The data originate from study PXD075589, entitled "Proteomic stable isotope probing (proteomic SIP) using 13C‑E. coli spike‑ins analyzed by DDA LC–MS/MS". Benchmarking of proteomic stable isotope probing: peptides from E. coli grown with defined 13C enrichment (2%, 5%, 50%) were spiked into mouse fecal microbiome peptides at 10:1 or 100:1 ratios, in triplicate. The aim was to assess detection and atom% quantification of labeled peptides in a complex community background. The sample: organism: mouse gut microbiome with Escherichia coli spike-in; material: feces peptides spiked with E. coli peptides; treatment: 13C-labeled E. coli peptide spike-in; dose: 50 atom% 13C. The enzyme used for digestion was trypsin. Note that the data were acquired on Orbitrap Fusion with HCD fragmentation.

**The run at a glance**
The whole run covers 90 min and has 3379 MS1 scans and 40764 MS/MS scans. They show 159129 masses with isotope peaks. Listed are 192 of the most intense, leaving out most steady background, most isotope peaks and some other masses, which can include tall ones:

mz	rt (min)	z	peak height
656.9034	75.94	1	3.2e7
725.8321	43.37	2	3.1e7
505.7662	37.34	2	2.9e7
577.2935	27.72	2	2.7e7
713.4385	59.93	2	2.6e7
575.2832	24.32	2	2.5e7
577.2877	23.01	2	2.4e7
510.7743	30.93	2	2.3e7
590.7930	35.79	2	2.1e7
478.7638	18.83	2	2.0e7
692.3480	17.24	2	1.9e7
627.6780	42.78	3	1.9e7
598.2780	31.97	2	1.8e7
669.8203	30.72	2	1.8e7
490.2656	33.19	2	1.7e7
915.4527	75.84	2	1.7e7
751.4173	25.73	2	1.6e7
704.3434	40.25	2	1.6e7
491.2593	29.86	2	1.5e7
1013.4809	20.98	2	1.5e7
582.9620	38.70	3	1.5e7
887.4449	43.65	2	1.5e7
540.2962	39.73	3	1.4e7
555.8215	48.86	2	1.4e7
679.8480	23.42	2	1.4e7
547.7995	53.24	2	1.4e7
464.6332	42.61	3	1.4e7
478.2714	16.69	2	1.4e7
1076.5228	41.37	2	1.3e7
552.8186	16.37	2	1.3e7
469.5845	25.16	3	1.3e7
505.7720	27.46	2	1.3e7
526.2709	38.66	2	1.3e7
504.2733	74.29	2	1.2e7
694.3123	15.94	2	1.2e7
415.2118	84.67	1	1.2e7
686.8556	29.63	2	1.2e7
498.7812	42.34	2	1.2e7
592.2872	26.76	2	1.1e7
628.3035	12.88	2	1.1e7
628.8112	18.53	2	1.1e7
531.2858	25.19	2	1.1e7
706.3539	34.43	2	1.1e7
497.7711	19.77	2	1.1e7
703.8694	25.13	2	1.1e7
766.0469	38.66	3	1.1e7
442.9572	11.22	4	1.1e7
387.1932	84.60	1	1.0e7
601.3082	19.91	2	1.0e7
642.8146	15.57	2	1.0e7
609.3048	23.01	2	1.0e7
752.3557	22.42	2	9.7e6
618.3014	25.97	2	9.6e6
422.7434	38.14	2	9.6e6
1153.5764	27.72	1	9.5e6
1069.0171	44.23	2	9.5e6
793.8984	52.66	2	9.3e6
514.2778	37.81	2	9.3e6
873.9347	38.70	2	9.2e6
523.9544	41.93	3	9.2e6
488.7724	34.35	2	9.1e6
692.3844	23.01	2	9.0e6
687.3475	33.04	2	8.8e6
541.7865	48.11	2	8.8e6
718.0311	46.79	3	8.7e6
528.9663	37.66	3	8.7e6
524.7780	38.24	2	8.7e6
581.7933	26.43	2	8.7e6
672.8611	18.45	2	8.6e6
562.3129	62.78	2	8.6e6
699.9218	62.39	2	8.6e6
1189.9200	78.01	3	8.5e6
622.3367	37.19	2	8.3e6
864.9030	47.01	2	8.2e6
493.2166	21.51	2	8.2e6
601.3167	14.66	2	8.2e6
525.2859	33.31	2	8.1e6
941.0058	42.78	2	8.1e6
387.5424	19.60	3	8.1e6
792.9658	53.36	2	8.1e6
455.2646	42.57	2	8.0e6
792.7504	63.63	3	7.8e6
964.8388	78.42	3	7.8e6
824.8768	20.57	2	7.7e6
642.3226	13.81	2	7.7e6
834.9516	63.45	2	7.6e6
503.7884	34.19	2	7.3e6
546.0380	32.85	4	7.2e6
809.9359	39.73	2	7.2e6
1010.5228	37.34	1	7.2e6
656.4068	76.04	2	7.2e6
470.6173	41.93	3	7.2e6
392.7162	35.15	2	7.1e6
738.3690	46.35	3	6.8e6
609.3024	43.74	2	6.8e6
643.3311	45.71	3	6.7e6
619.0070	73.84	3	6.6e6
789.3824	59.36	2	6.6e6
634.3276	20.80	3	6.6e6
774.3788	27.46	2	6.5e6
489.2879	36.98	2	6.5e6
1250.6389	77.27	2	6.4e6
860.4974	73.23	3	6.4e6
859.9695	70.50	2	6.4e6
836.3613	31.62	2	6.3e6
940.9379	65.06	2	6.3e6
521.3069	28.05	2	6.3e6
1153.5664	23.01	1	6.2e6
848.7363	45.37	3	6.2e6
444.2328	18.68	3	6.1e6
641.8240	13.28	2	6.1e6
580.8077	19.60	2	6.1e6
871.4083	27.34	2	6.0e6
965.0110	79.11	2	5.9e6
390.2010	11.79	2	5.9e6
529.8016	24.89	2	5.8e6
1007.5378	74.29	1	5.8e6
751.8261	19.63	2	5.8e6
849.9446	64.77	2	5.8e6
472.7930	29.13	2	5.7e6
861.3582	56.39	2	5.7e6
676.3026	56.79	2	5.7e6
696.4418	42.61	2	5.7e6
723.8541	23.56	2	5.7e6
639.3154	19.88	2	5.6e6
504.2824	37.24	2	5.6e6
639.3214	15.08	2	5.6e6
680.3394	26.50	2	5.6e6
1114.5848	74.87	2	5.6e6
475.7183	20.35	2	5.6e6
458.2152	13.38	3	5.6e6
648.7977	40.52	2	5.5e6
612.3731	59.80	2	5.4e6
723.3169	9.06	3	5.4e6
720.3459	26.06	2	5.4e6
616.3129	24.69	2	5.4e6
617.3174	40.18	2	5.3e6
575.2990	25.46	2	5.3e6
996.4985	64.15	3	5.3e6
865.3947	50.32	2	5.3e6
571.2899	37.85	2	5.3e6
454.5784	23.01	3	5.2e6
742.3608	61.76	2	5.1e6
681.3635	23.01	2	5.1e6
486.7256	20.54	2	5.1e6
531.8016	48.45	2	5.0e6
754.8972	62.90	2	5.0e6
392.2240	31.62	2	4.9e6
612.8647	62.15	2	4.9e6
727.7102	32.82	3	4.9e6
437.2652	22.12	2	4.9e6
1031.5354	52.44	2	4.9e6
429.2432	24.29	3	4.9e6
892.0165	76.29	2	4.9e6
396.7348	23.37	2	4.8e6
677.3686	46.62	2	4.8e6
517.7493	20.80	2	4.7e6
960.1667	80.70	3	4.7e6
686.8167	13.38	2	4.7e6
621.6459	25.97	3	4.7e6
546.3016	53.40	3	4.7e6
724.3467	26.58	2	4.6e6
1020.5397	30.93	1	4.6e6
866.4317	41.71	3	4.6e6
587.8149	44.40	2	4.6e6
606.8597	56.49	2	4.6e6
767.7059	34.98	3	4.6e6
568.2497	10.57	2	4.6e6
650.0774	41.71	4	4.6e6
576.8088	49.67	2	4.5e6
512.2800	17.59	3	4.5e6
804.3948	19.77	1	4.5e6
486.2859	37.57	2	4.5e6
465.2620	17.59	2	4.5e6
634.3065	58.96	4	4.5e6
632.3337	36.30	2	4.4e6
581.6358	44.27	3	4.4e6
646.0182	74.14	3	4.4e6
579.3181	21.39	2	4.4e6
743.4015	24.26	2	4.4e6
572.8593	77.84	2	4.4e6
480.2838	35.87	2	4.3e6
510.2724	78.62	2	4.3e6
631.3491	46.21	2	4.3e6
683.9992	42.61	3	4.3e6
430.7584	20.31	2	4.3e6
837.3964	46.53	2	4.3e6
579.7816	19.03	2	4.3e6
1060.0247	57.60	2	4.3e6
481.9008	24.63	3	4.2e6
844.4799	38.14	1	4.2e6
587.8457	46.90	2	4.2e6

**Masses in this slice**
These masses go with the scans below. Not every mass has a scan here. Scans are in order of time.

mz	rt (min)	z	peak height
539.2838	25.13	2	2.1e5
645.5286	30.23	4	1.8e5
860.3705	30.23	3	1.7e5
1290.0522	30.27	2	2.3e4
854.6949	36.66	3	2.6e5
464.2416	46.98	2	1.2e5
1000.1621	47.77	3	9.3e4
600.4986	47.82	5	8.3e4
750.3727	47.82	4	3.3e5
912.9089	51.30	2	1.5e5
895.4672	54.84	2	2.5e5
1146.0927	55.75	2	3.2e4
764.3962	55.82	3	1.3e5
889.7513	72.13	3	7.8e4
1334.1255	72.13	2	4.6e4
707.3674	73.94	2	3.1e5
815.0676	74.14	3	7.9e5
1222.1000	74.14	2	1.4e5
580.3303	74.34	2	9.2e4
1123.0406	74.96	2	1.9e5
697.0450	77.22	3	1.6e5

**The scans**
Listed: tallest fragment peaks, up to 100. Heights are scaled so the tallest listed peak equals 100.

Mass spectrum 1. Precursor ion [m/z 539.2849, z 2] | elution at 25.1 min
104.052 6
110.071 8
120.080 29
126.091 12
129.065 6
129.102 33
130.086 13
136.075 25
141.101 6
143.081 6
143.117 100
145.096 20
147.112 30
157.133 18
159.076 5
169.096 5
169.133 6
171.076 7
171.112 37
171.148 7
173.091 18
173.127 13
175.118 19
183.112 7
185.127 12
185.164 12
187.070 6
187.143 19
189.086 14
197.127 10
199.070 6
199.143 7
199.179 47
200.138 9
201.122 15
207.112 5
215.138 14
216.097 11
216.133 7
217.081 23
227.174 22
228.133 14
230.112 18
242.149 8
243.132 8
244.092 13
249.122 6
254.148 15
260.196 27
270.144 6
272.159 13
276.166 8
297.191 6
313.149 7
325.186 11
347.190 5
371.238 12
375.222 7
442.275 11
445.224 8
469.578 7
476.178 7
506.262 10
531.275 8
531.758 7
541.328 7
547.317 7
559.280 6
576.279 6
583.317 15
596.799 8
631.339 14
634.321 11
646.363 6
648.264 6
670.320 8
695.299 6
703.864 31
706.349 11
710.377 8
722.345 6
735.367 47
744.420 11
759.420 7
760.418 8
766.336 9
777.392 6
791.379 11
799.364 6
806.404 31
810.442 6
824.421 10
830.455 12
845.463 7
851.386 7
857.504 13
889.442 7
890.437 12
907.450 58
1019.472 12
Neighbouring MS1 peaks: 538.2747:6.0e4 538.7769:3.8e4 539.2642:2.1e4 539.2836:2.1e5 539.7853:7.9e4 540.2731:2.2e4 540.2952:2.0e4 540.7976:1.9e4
Peak identities: 147.112 -> y_1 +K; 260.196 -> y_2 +I; 375.222 -> y_3 +D; 506.262 -> y_4 +M; 634.321 -> y_5 +Q; 735.367 -> y_6 +T; 806.404 -> y_7 +A; 907.450 -> y_8 +T; 171.112 -> b_2 +GI; 272.159 -> b_3 +T; 129.102 -> y_1-H2O; 130.086 -> y_1-NH3; 889.442 -> y_8-H2O; 445.224 -> y_8-H2O++; 254.148 -> b_3-H2O; 325.186 -> b_4-H2O; 143.117 -> a_2; 476.178 -> int(TQMD); 104.052 -> imm M
Interpretation: GITATQMDIK, probability 0.99

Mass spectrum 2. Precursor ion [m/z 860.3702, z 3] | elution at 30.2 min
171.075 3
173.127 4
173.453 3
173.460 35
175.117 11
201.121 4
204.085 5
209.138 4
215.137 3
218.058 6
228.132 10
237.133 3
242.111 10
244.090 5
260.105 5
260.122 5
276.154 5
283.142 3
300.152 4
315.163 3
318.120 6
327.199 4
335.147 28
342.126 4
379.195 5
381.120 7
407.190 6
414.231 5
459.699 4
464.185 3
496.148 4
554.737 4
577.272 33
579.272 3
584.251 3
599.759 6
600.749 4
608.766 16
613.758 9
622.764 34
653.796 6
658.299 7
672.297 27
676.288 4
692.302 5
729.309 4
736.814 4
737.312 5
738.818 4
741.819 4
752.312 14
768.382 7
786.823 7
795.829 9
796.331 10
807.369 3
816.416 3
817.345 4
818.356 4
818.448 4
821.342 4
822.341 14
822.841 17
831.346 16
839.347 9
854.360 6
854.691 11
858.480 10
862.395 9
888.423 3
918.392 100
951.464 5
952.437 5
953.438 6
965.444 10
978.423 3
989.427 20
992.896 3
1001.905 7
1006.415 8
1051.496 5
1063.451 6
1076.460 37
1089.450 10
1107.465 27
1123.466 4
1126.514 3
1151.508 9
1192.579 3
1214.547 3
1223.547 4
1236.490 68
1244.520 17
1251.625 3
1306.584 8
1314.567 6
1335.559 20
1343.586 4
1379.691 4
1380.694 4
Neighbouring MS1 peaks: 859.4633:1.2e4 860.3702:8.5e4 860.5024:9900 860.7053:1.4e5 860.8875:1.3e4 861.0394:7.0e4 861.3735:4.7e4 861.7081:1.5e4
Peak identities: 175.117 -> y_1 +R; 335.147 -> y_2 +C[Carbamidomethyl]; 464.185 -> y_3 +E; 577.272 -> y_4 +I; 692.302 -> y_5 +D; 821.342 -> y_6 +E; 918.392 -> y_7 +P; 459.699 -> y_7++; 989.427 -> y_8 +A; 1076.460 -> y_9 +S; 1236.490 -> y_10 +C[Carbamidomethyl]; 1335.559 -> y_11 +V; 736.814 -> y_12++ +H; 817.345 -> y_21+++; 244.090 -> b_2 +EN; 1006.415 -> b_9; 1107.465 -> b_10 +T; 1244.520 -> b_11 +H; 622.764 -> b_11++; 1343.586 -> b_12 +V; 672.297 -> b_12++; 752.312 -> b_13++ +C[Carbamidomethyl]; 795.829 -> b_14++ +S; 831.346 -> b_15++ +A; 1001.905 -> b_18++ +PED; 318.120 -> y_2-NH3; 1089.450 -> b_10-H2O; 613.758 -> b_11-H2O++; 786.823 -> b_14-H2O++; 822.341 -> b_15-H2O++; 822.841 -> b_15-NH3++; 992.896 -> b_18-H2O++; 978.423 -> a_9; 854.360 -> precursor-H2O+++; 854.691 -> precursor-NH3+++; 209.138 -> int(HV-CO); 237.133 -> int(HV); 260.105 -> int(VC[Carbamidomethyl]); 342.126 -> int(PED); 584.251 -> int(PEDIE); 737.312 -> y_12++ M+1; 796.331 -> b_14++ M+1
Interpretation: ENGGDRETFTHVC[Carbamidomethyl]SAPEDIEC[Carbamidomethyl]R, probability 0.99

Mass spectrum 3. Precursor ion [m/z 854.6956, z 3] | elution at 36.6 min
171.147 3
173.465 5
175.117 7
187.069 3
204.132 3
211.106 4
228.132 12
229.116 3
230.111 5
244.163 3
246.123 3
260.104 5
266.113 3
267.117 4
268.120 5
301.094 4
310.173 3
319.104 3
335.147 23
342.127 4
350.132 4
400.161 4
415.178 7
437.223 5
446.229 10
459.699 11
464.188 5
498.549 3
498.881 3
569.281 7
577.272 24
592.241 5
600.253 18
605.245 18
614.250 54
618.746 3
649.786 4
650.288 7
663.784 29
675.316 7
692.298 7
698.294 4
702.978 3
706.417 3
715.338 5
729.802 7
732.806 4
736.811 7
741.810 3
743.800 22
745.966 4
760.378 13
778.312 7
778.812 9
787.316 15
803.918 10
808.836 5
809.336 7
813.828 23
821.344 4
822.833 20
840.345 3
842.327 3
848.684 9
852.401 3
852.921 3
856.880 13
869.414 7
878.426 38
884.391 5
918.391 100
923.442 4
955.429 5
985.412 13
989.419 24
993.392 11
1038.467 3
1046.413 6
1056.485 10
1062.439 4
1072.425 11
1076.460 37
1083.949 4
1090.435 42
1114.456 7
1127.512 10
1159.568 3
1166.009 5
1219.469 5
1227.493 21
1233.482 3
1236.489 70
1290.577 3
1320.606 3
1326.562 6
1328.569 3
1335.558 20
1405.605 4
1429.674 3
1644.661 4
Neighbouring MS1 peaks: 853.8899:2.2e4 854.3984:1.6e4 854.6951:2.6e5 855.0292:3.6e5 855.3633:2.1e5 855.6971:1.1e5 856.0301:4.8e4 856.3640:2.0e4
Compared with scan 2, the neutral mass is about 17.02 Da lighter. Recurring here: that scan's y_6, y_7, y_7++, y_8, y_9, y_10, y_11 and y_12++. Shifted by that mass, divided by the ion's charge: that scan's b_10 to 1090.435, b_11 to 1227.493, b_11++ to 614.250, b_12 to 1326.562, b_12++ to 663.784.
Peak identities: 175.117 -> y_1 +R; 335.147 -> y_2 +C[Carbamidomethyl]; 464.188 -> y_3 +E; 577.272 -> y_4 +I; 692.298 -> y_5 +D; 821.344 -> y_6 +E; 918.391 -> y_7 +P; 459.699 -> y_7++; 989.419 -> y_8 +A; 1076.460 -> y_9 +S; 1236.489 -> y_10 +C[Carbamidomethyl]; 618.746 -> y_10++; 1335.558 -> y_11 +V; 736.811 -> y_12++ +H; 842.327 -> b_8; 1090.435 -> b_10 +FT; 1227.493 -> b_11 +H; 614.250 -> b_11++; 1326.562 -> b_12 +V; 663.784 -> b_12++; 743.800 -> b_13++ +C[Carbamidomethyl]; 787.316 -> b_14++ +S; 1644.661 -> b_15 +A; 822.833 -> b_15++; 993.392 -> b_18++ +PED; 1114.456 -> b_20++ +IE; 1219.469 -> y_10-NH3; 1072.425 -> b_10-H2O; 605.245 -> b_11-H2O++; 778.312 -> b_14-H2O++; 813.828 -> b_15-H2O++; 1062.439 -> a_10; 848.684 -> precursor-H2O+++; 229.116 -> int(DI); 260.104 -> int(VC[Carbamidomethyl]); 301.094 -> int(C[Carbamidomethyl]SA-H2O); 319.104 -> int(C[Carbamidomethyl]SA); 342.127 -> int(PED); 778.812 -> b_14-H2O++ M+1
Interpretation: EN[Ammonia-loss]GGDRETFTHVC[Carbamidomethyl]SAPEDIEC[Carbamidomethyl]R, probability 0.65

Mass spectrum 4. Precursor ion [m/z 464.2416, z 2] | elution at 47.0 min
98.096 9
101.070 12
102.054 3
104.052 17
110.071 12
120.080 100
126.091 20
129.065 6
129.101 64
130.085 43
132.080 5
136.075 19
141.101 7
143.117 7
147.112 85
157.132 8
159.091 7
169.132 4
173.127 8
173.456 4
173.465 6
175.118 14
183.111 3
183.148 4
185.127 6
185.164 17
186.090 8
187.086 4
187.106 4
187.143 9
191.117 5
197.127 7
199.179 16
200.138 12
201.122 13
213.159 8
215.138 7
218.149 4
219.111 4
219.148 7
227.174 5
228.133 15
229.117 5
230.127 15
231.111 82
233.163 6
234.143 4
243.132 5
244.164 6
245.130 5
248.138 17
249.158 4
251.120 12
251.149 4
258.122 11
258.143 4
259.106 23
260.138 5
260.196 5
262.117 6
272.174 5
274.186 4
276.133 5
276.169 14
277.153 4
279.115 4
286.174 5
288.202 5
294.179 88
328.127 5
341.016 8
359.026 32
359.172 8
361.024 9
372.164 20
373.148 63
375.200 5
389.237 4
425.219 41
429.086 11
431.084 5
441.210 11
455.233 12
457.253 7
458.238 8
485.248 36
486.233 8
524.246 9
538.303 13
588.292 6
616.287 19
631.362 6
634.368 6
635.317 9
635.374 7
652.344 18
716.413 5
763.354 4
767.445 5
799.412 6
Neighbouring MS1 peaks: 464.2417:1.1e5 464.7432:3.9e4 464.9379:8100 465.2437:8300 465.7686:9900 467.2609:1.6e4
Peak identities: 147.112 -> y_1 +K; 294.179 -> y_2 +F; 425.219 -> y_3 +M; 538.303 -> y_4 +L; 652.344 -> y_5 +N; 799.412 -> y_6 +F; 276.133 -> b_2 +QF; 129.101 -> y_1-H2O; 130.085 -> y_1-NH3; 276.169 -> y_2-H2O; 277.153 -> y_2-NH3; 635.317 -> y_5-NH3; 258.122 -> b_2-H2O; 259.106 -> b_2-NH3; 372.164 -> b_3-H2O; 373.148 -> b_3-NH3; 485.248 -> b_4-H2O; 486.233 -> b_4-NH3; 616.287 -> b_5-H2O; 763.354 -> b_6-H2O; 101.070 -> a_1; 248.138 -> a_2; 455.233 -> precursor-H2O++; 200.138 -> int(NL-CO); 228.133 -> int(NL); 245.130 -> int(LM); 251.120 -> int(MF-CO); 262.117 -> int(FN); 279.115 -> int(MF); 359.172 -> int(NLM); 375.200 -> int(FNL); 104.052 -> imm M; 120.080 -> imm F
Interpretation: QFNLMFK, probability 0.99

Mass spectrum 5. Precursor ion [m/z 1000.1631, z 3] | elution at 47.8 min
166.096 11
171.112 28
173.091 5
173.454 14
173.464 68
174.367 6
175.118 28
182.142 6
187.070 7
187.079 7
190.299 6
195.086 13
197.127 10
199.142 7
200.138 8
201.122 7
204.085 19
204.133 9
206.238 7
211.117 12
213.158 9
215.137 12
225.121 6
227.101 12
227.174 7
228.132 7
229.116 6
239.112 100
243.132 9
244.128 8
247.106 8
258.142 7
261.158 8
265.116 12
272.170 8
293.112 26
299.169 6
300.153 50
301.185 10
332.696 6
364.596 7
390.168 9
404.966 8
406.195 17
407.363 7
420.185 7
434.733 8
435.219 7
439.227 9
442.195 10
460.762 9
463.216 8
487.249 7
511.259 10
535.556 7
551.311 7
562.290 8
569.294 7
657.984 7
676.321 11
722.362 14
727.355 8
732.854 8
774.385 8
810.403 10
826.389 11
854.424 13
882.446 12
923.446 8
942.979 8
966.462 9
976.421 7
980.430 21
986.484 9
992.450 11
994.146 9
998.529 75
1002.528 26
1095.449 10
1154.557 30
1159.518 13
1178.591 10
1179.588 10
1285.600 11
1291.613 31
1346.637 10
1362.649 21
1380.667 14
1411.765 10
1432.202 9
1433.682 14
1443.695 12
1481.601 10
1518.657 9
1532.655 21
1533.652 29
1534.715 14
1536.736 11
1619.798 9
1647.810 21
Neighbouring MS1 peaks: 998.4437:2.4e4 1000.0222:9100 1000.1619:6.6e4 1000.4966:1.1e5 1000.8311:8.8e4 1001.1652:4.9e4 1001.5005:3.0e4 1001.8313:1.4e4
Peak identities: 175.118 -> y_1 +R; 439.227 -> y_3 +TY; 1154.557 -> y_9; 1291.613 -> y_10 +H; 1362.649 -> y_11 +A; 1433.682 -> y_12 +A; 1534.715 -> y_13 +T; 1647.810 -> y_14 +L; 1380.667 -> y_25++; 239.112 -> b_2 +HT; 826.389 -> b_8; 676.321 -> b_13++; 732.854 -> b_14++ +L; 854.424 -> b_17++ +TAA; 774.385 -> b_15-H2O++; 211.117 -> a_2; 994.146 -> precursor-H2O+++; 244.128 -> int(TAA); 258.142 -> int(GSL)
Interpretation: HTC[Carbamidomethyl]GGSLITTSHVLTAAHC[Carbamidomethyl]INTNLTYR, probability 0.90

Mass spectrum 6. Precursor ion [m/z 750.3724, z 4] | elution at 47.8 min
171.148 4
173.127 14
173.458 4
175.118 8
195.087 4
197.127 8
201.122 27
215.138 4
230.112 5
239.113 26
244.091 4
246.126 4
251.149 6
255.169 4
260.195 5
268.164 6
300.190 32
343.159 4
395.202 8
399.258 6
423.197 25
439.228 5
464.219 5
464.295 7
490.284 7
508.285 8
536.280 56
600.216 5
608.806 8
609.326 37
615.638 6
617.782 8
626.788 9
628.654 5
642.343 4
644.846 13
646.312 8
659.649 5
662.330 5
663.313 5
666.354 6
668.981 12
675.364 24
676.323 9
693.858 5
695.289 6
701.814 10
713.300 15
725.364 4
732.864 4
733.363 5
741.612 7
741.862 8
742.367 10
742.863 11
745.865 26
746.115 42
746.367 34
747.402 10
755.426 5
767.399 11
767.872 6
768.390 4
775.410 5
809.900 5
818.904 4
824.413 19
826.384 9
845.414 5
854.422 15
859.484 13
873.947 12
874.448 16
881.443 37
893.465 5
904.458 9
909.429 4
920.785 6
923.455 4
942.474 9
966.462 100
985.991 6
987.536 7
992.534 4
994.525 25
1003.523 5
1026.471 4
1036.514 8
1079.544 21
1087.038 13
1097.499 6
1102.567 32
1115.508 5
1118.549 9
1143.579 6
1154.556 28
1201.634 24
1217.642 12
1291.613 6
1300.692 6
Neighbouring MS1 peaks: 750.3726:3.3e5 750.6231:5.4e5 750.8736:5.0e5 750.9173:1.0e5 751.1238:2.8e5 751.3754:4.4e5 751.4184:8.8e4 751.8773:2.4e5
The same neutral mass as scan 5, at another charge and at about the same time. The peaks in common include scan 5's b_8, b_13++, b_14++, b_17++, y_1, y_3, y_9 and y_10.
Peak identities: 175.118 -> y_1 +R; 439.228 -> y_3 +TY; 666.354 -> y_5 +NL; 767.399 -> y_6 +T; 881.443 -> y_7 +N; 994.525 -> y_8 +I; 1154.556 -> y_9 +C[Carbamidomethyl]; 1291.613 -> y_10 +H; 646.312 -> y_10++; 767.872 -> y_13++ +TAA; 824.413 -> y_14++ +L; 873.947 -> y_15++ +V; 942.474 -> y_16++ +H; 628.654 -> y_16+++; 985.991 -> y_17++ +S; 1036.514 -> y_18++ +T; 1087.038 -> y_19++ +T; 1143.579 -> y_20++ +I; 920.785 -> y_25+++; 239.113 -> b_2 +HT; 600.216 -> b_6; 713.300 -> b_7 +L; 826.384 -> b_8 +I; 464.219 -> b_9++ +T; 1115.508 -> b_11 +TS; 626.788 -> b_12++ +H; 676.323 -> b_13++ +V; 732.864 -> b_14++ +L; 818.904 -> b_16++ +TA; 854.422 -> b_17++ +A; 615.638 -> b_18+++ +H; 668.981 -> b_19+++ +C[Carbamidomethyl]; 695.289 -> b_7-H2O; 1097.499 -> b_11-H2O; 617.782 -> b_12-H2O++; 809.900 -> b_16-H2O++; 845.414 -> b_17-H2O++; 745.865 -> precursor-H2O++++; 746.115 -> precursor-NH3++++; 733.363 -> b_14++ M+1; 746.367 -> precursor-NH3++++ M+1; 874.448 -> y_15++ M+1
Interpretation: HTC[Carbamidomethyl]GGSLITTSHVLTAAHC[Carbamidomethyl]INTNLTYR, probability 0.99

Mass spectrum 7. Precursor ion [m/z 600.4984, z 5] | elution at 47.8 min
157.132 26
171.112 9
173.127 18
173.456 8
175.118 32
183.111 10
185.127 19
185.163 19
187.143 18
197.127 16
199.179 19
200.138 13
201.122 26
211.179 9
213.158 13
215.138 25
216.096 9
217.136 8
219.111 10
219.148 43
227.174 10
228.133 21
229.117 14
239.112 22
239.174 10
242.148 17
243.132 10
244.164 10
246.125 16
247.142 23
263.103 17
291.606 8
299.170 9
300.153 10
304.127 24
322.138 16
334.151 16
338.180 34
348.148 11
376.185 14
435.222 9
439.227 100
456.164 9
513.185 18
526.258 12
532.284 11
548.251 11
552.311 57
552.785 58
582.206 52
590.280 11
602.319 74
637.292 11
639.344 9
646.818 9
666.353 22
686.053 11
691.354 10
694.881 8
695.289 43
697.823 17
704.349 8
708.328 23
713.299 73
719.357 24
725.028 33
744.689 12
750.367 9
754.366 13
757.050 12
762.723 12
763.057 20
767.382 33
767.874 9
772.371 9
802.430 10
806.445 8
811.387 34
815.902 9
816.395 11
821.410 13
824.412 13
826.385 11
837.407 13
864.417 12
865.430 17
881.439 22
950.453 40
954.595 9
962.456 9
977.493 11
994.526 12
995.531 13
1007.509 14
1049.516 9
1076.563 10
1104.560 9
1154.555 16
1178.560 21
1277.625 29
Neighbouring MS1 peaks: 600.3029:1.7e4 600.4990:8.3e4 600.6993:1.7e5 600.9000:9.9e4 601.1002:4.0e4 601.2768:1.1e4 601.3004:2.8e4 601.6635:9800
The same neutral mass as scan 6, at another charge and at about the same time. Shared peaks include that scan's y_1, y_3, y_5, y_7, y_8, y_9, y_13++ and y_14++.
Peak identities: 175.118 -> y_1 +R; 338.180 -> y_2 +Y; 439.227 -> y_3 +T; 552.311 -> y_4 +L; 666.353 -> y_5 +N; 881.439 -> y_7 +NT; 994.526 -> y_8 +I; 1154.555 -> y_9 +C[Carbamidomethyl]; 767.874 -> y_13++; 824.412 -> y_14++ +L; 725.028 -> y_19+++; 762.723 -> y_20+++ +I; 239.112 -> b_2 +HT; 456.164 -> b_4 +C[Carbamidomethyl]G; 513.185 -> b_5 +G; 713.299 -> b_7 +SL; 826.385 -> b_8 +I; 744.689 -> b_21+++; 750.367 -> y_6-NH3; 864.417 -> y_7-NH3; 977.493 -> y_8-NH3; 815.902 -> y_14-NH3++; 865.430 -> y_15-NH3++; 582.206 -> b_6-H2O; 291.606 -> b_6-H2O++; 695.289 -> b_7-H2O; 348.148 -> b_7-H2O++; 763.057 -> y_20+++ M+1; 995.531 -> y_8 M+1
Interpretation: HTC[Carbamidomethyl]GGSLITTSHVLTAAHC[Carbamidomethyl]INTNLTYR, probability 0.99

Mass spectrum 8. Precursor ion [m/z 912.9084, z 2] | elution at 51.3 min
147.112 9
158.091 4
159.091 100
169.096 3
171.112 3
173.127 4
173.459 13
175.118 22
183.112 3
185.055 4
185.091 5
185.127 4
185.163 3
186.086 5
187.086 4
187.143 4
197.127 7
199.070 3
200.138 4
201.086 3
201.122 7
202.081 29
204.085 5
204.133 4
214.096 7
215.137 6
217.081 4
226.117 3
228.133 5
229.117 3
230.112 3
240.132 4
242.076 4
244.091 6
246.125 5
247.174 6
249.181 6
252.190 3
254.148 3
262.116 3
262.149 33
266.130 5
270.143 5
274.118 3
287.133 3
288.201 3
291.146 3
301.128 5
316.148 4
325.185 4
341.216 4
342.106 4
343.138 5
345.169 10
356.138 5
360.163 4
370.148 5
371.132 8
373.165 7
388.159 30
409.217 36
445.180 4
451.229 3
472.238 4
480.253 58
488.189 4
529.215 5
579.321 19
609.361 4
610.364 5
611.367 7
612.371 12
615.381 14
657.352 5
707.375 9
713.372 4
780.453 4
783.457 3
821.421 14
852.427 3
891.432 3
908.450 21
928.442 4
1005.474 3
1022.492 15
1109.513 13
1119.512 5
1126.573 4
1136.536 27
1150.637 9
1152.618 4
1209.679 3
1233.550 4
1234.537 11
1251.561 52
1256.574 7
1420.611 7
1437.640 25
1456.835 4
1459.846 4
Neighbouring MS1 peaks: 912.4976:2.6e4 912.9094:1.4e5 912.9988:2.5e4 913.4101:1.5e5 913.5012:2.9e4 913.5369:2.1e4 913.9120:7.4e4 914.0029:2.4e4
Peak identities: 175.118 -> y_1 +R; 262.149 -> y_2 +S; 409.217 -> y_3 +F; 480.253 -> y_4 +A; 579.321 -> y_5 +V; 707.375 -> y_6 +Q; 821.421 -> y_7 +N; 908.450 -> y_8 +S; 1022.492 -> y_9 +N; 1136.536 -> y_10 +N; 1251.561 -> y_11 +D; 1437.640 -> y_12 +W; 202.081 -> b_2 +SN; 388.159 -> b_3 +W; 158.091 -> y_1-NH3; 891.432 -> y_8-NH3; 1005.474 -> y_9-NH3; 1119.512 -> y_10-NH3; 1233.550 -> y_11-H2O; 1234.537 -> y_11-NH3; 1420.611 -> y_12-NH3; 185.055 -> b_2-NH3; 370.148 -> b_3-H2O; 371.132 -> b_3-NH3; 360.163 -> a_3; 171.112 -> int(VA); 200.138 -> int(QV-CO); 228.133 -> int(QV); 301.128 -> int(NW); 345.169 -> int(WW-CO); 373.165 -> int(WW); 488.189 -> int(WWD); 159.091 -> imm W
Interpretation: SNWWDNNSNQVAFSR, probability 0.99

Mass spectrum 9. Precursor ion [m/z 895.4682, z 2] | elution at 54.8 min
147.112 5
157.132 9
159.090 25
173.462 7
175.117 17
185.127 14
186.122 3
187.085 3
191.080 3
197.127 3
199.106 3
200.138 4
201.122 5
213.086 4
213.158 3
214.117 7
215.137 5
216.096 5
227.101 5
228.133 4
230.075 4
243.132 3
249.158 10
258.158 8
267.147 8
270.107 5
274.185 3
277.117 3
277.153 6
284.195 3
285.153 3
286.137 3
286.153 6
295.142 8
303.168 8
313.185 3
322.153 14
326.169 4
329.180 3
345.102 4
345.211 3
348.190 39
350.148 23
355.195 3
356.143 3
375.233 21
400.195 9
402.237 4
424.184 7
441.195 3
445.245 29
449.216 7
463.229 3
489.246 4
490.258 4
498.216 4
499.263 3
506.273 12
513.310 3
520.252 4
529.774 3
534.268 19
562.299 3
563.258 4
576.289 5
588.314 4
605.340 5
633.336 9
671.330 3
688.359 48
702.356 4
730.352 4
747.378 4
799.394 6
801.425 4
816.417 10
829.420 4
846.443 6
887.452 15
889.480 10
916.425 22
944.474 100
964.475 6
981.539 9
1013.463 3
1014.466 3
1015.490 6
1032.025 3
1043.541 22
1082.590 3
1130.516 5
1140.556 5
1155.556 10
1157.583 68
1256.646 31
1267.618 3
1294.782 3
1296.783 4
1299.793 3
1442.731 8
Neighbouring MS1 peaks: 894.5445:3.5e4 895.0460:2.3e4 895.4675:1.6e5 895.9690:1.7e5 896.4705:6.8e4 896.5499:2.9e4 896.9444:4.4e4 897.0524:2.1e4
Peak identities: 175.117 -> y_1 +R; 274.185 -> y_2 +V; 375.233 -> y_3 +T; 490.258 -> y_4 +D; 688.359 -> y_6 +PT; 816.417 -> y_7 +Q; 887.452 -> y_8 +A; 944.474 -> y_9 +G; 1043.541 -> y_10 +V; 1157.583 -> y_11 +N; 1256.646 -> y_12 +V; 1442.731 -> y_13 +W; 185.127 -> b_2 +AL; 348.190 -> b_3 +Y; 534.268 -> b_4 +W; 633.336 -> b_5 +V; 747.378 -> b_6 +N; 846.443 -> b_7 +V; 671.330 -> y_6-NH3; 799.394 -> y_7-NH3; 1140.556 -> y_11-NH3; 730.352 -> b_6-NH3; 829.420 -> b_7-NH3; 157.132 -> a_2; 506.273 -> a_4; 605.340 -> a_5; 186.122 -> int(VN-CO); 199.106 -> int(PT); 201.122 -> int(TV); 214.117 -> int(VN); 228.133 -> int(VGA); 249.158 -> int(LY-CO); 258.158 -> int(WV-CO); 277.153 -> int(LY); 286.153 -> int(WV); 313.185 -> int(VNV); 322.153 -> int(YW-CO); 350.148 -> int(YW); 400.195 -> int(WVN); 449.216 -> int(YWV); 463.229 -> int(LYW); 499.263 -> int(WVNV); 562.299 -> int(LYWV); 563.258 -> int(YWVN); 159.090 -> imm W
Interpretation: ALYWVNVGAQPTDTVR, probability 0.99

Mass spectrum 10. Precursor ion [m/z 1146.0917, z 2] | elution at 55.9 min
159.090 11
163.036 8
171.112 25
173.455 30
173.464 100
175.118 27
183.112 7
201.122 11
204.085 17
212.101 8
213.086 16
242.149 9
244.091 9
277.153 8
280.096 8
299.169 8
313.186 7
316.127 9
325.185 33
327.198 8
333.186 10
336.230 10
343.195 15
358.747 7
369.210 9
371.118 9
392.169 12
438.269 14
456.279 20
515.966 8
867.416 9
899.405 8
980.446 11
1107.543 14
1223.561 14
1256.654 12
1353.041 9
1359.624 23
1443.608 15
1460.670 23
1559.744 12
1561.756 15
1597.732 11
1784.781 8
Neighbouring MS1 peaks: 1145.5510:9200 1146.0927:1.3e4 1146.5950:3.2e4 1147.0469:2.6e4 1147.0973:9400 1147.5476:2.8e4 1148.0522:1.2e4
Peak identities: 175.118 -> y_1 +R; 333.186 -> y_3 +GT; 1107.543 -> y_10; 1359.624 -> y_12 +HD; 1460.670 -> y_13 +T; 1559.744 -> y_14 +V; 171.112 -> b_2 +LG; 242.149 -> b_3 +A; 343.195 -> b_4 +T; 456.279 -> b_5 +I; 325.185 -> b_4-H2O; 438.269 -> b_5-H2O
Interpretation: LGATIIYVTHDQTEAMTLGTR, probability 0.99

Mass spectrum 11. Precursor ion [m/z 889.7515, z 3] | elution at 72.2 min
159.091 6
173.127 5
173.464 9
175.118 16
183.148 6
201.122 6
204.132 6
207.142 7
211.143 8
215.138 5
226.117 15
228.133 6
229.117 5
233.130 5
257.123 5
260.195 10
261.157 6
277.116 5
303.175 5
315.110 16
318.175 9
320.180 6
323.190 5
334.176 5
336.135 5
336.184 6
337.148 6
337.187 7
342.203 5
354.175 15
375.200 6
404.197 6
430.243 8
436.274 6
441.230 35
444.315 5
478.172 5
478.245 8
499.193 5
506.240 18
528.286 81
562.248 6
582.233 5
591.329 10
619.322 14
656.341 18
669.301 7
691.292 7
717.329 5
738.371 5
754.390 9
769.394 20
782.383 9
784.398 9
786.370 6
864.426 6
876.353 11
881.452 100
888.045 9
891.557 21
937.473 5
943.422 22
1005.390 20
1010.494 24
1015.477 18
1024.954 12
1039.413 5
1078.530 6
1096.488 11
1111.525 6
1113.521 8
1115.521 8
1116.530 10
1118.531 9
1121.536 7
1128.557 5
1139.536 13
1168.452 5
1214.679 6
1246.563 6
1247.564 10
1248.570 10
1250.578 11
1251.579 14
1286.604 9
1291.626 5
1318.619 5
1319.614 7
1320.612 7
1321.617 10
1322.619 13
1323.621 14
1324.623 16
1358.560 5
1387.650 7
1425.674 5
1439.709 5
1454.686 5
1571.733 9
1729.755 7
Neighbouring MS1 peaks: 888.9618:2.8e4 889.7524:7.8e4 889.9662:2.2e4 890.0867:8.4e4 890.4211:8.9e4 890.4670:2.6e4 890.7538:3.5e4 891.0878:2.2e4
Peak identities: 175.118 -> y_1 +R; 303.175 -> y_2 +Q; 528.286 -> y_4 +PQ; 656.341 -> y_5 +Q; 784.398 -> y_6 +Q; 881.452 -> y_7 +P; 441.230 -> y_7++; 1010.494 -> y_8 +E; 1139.536 -> y_9 +E; 1286.604 -> y_10 +F; 1387.650 -> y_11 +T; 1571.733 -> y_13 +PS; 786.370 -> y_13++; 943.422 -> y_16++ +PGC[Carbamidomethyl]; 1024.954 -> y_17++ +Y; 318.175 -> b_3 +GIF; 375.200 -> b_4 +G; 506.240 -> b_5 +M; 619.322 -> b_6 +I; 782.383 -> b_7 +Y; 1096.488 -> b_10 +PGC[Carbamidomethyl]; 864.426 -> y_7-NH3; 1121.536 -> y_9-H2O; 478.245 -> a_5; 591.329 -> a_6; 754.390 -> a_7; 226.117 -> int(PQ); 257.123 -> int(QQ); 261.157 -> int(IF); 277.116 -> int(FE); 315.110 -> int(PGC[Carbamidomethyl]); 336.135 -> int(FGM); 354.175 -> int(PQQ); 478.172 -> int(YPGC[Carbamidomethyl]); 499.193 -> int(PGC[Carbamidomethyl]PS); 562.248 -> int(PSTFE); 691.292 -> int(PSTFEE)
Interpretation: GIFGMIYPGC[Carbamidomethyl]PSTFEEPQQPQQR, probability 0.99

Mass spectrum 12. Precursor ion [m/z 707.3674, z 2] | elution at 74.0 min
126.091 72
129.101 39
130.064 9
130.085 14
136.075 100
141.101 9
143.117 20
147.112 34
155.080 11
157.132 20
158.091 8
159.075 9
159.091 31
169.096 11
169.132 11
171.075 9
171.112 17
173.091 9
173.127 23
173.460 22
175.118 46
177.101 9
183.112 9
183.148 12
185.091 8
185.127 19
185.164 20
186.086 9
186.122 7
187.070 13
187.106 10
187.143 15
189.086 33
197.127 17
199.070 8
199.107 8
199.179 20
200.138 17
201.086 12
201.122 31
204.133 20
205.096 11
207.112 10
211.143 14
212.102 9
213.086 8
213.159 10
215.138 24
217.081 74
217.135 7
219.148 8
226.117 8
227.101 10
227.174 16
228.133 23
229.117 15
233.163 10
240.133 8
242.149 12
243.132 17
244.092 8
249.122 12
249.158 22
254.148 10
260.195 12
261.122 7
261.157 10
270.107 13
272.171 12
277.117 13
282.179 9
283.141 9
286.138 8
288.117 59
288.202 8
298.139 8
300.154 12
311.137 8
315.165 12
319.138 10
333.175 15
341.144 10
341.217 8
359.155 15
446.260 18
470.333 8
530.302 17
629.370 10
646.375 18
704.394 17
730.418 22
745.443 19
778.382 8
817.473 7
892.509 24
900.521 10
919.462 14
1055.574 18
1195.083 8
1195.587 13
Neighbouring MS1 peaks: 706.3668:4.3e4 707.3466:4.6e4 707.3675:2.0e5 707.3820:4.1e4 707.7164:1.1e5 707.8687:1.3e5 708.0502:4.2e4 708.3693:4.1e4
Peak identities: 147.112 -> y_1 +K; 204.133 -> y_2 +G; 333.175 -> y_3 +E; 446.260 -> y_4 +L; 646.375 -> y_6 +SI; 745.443 -> y_7 +V; 892.509 -> y_8 +F; 1055.574 -> y_9 +Y; 217.081 -> b_2 +SE; 288.117 -> b_3 +A; 359.155 -> b_4 +A; 129.101 -> y_1-H2O; 130.085 -> y_1-NH3; 186.122 -> y_2-H2O; 187.106 -> y_2-NH3; 315.165 -> y_3-H2O; 199.070 -> b_2-H2O; 270.107 -> b_3-H2O; 341.144 -> b_4-H2O; 189.086 -> a_2; 300.154 -> int(LEG); 136.075 -> imm Y
Interpretation: SEAAYFVSILEGK, probability 0.99

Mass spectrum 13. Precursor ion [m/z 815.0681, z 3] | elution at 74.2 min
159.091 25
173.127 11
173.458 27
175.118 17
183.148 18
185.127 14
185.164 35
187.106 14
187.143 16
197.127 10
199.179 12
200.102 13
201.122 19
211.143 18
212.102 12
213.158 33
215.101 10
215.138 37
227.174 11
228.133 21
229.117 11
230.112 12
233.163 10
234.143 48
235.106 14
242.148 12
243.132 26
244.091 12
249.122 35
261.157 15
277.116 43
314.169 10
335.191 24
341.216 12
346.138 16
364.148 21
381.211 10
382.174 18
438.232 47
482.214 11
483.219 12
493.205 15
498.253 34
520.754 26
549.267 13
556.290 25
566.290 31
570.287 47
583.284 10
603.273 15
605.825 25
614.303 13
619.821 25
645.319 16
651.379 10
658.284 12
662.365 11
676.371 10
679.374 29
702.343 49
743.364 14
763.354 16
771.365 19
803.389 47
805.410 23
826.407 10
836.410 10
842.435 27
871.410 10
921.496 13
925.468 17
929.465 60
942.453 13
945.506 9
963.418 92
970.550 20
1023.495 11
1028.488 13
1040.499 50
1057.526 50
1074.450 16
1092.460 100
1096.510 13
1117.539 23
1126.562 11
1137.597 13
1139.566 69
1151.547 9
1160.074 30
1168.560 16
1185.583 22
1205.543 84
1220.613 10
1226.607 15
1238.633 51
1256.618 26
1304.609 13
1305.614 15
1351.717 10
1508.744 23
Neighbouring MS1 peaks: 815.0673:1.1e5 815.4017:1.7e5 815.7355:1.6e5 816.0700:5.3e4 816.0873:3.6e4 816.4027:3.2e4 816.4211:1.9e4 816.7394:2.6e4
Peak identities: 234.143 -> y_2 +SK; 335.191 -> y_3 +T; 498.253 -> y_4 +Y; 645.319 -> y_5 +F; 702.343 -> y_6 +G; 803.389 -> y_7 +T; 963.418 -> y_8 +C[Carbamidomethyl]; 482.214 -> y_8++; 1092.460 -> y_9 +E; 1205.543 -> y_10 +L; 603.273 -> y_10++; 1304.609 -> y_11 +V; 211.143 -> b_2 +LP; 583.284 -> b_5 +WGE; 826.407 -> b_7 +KD; 925.468 -> b_8 +V; 1040.499 -> b_9 +D; 520.754 -> b_9++; 1139.566 -> b_10 +V; 570.287 -> b_10++; 1238.633 -> b_11 +V; 619.821 -> b_11++; 1351.717 -> b_12 +L; 1074.450 -> y_9-H2O; 1220.613 -> b_11-H2O; 1096.510 -> b_19-H2O++; 183.148 -> a_2; 185.164 -> int(VL-CO); 187.106 -> int(DV-CO); 213.158 -> int(VL); 215.101 -> int(DV); 215.138 -> int(LE-CO); 243.132 -> int(LE); 314.169 -> int(VDV); 159.091 -> imm W; 1305.614 -> y_11 M+1
Interpretation: LPWGEKDVDVVLEC[Carbamidomethyl]TGFYTSK, probability 0.99

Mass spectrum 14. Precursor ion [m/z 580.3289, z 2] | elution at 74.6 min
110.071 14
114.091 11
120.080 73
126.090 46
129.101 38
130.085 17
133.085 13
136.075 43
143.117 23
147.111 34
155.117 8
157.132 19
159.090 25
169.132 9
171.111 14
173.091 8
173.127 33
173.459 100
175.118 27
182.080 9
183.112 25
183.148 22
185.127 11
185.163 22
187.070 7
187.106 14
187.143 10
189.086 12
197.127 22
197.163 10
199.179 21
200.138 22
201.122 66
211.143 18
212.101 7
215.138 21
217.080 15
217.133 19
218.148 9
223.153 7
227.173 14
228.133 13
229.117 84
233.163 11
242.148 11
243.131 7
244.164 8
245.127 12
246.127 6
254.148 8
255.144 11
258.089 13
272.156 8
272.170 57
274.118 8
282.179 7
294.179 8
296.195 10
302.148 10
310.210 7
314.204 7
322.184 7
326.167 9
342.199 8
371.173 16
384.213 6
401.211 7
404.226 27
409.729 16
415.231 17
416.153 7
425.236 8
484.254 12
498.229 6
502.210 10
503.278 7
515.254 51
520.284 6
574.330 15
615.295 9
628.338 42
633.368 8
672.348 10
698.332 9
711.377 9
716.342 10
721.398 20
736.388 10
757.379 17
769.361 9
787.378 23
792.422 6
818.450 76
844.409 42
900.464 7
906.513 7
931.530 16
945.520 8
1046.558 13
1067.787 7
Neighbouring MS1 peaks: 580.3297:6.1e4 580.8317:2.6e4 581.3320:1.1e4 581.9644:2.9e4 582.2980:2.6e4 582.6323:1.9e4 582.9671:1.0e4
Peak identities: 147.111 -> y_1 +K; 218.148 -> y_2 +A; 404.226 -> y_3 +W; 574.330 -> y_5 +GI; 721.398 -> y_6 +F; 818.450 -> y_7 +P; 409.729 -> y_7++; 931.530 -> y_8 +L; 1046.558 -> y_9 +D; 229.117 -> b_2 +ID; 342.199 -> b_3 +L; 129.101 -> y_1-H2O; 130.085 -> y_1-NH3; 200.138 -> y_2-H2O; 401.211 -> y_7-NH3++; 201.122 -> a_2; 314.204 -> a_3; 302.148 -> int(PFG); 326.167 -> int(DLP); 415.231 -> int(LPFG); 672.348 -> int(PFGIWA); 120.080 -> imm F; 159.090 -> imm W
Interpretation: IDLPFGIWAK, probability 0.99

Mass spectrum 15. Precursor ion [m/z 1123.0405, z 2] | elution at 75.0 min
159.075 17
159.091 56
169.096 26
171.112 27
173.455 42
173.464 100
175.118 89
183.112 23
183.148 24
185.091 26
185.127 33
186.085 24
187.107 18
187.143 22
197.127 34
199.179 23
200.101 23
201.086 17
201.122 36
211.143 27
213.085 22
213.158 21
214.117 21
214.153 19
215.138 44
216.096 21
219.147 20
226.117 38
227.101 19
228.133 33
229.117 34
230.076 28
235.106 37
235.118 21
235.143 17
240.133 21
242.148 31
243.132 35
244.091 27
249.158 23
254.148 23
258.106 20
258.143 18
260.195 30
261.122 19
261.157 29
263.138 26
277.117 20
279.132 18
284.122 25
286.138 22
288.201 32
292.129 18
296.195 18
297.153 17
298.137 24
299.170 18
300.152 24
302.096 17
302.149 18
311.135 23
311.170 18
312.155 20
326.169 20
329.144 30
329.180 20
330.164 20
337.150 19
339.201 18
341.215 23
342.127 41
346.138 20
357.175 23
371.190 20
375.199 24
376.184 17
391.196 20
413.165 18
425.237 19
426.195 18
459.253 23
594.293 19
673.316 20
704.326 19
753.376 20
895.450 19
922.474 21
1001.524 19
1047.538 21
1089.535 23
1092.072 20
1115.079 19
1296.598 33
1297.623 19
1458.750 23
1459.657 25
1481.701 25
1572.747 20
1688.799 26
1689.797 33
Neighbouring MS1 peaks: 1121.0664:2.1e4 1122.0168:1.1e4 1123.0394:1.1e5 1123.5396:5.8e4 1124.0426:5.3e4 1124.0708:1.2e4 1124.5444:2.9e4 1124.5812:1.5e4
Peak identities: 260.195 -> y_2 +LK; 1296.598 -> y_12; 1459.657 -> y_13 +Y; 1572.747 -> y_14 +L; 169.096 -> b_2 +AP; 298.137 -> b_3 +E; 413.165 -> b_4 +D; 673.316 -> b_6 +FL
Interpretation: APEDFLLYSGDDSNYLNALK, probability 0.90

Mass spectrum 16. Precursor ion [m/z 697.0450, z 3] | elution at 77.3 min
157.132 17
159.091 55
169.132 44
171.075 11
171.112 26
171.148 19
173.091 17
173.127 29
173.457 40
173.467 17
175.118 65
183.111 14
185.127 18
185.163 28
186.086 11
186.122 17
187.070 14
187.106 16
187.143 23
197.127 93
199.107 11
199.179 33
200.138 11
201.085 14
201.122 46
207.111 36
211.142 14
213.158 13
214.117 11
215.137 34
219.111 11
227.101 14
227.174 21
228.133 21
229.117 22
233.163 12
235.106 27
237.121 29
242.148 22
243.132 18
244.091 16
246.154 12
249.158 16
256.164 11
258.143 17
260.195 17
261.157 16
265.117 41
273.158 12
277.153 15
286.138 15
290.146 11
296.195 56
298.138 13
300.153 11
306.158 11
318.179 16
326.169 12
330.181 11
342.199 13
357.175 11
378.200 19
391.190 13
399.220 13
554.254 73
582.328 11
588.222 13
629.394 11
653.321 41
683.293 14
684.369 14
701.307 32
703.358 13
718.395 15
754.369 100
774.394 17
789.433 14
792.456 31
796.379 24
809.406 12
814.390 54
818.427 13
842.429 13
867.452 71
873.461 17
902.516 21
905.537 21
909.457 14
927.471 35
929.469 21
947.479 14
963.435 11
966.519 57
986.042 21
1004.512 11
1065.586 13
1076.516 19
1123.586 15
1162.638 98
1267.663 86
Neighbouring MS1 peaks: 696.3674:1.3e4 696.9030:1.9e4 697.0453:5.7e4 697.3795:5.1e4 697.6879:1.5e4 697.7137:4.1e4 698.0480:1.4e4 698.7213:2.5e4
Peak identities: 175.118 -> y_1 +R; 290.146 -> y_2 +D; 391.190 -> y_3 +T; 554.254 -> y_4 +Y; 653.321 -> y_5 +V; 754.369 -> y_6 +T; 867.452 -> y_7 +I; 966.519 -> y_8 +V; 1065.586 -> y_9 +V; 1162.638 -> y_10 +P; 173.091 -> b_2 +TA; 588.222 -> b_6; 701.307 -> b_7 +L; 814.390 -> b_8 +I; 927.471 -> b_9 +I; 1123.586 -> b_11 +PV; 683.293 -> b_7-H2O; 796.379 -> b_8-H2O; 909.457 -> b_9-H2O; 286.138 -> int(GDL); 296.195 -> int(PVV); 342.199 -> int(DLI); 399.220 -> int(GDLI)
Interpretation: TADQGDLIIPVVITVYTDR, probability 0.75

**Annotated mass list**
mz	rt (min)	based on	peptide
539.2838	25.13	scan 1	GITATQMDIK
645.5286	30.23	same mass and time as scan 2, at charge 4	ENGGDRETFTHVC[Carbamidomethyl]SAPEDIEC[Carbamidomethyl]R
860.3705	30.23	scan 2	ENGGDRETFTHVC[Carbamidomethyl]SAPEDIEC[Carbamidomethyl]R
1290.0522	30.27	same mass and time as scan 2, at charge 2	ENGGDRETFTHVC[Carbamidomethyl]SAPEDIEC[Carbamidomethyl]R
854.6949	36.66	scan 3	EN[Ammonia-loss]GGDRETFTHVC[Carbamidomethyl]SAPEDIEC[Carbamidomethyl]R (uncertain)
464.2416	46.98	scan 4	QFNLMFK
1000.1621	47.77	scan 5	HTC[Carbamidomethyl]GGSLITTSHVLTAAHC[Carbamidomethyl]INTNLTYR
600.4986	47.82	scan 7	HTC[Carbamidomethyl]GGSLITTSHVLTAAHC[Carbamidomethyl]INTNLTYR
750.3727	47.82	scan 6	HTC[Carbamidomethyl]GGSLITTSHVLTAAHC[Carbamidomethyl]INTNLTYR
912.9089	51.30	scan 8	SNWWDNNSNQVAFSR
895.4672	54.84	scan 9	ALYWVNVGAQPTDTVR
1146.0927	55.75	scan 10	LGATIIYVTHDQTEAMTLGTR
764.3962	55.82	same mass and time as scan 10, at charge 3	LGATIIYVTHDQTEAMTLGTR
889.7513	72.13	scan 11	GIFGMIYPGC[Carbamidomethyl]PSTFEEPQQPQQR
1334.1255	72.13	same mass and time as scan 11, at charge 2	GIFGMIYPGC[Carbamidomethyl]PSTFEEPQQPQQR
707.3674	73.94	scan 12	SEAAYFVSILEGK
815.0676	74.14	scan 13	LPWGEKDVDVVLEC[Carbamidomethyl]TGFYTSK
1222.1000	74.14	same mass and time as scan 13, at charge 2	LPWGEKDVDVVLEC[Carbamidomethyl]TGFYTSK
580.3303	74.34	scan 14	IDLPFGIWAK
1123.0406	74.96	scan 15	APEDFLLYSGDDSNYLNALK
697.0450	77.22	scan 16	TADQGDLIIPVVITVYTDR (uncertain)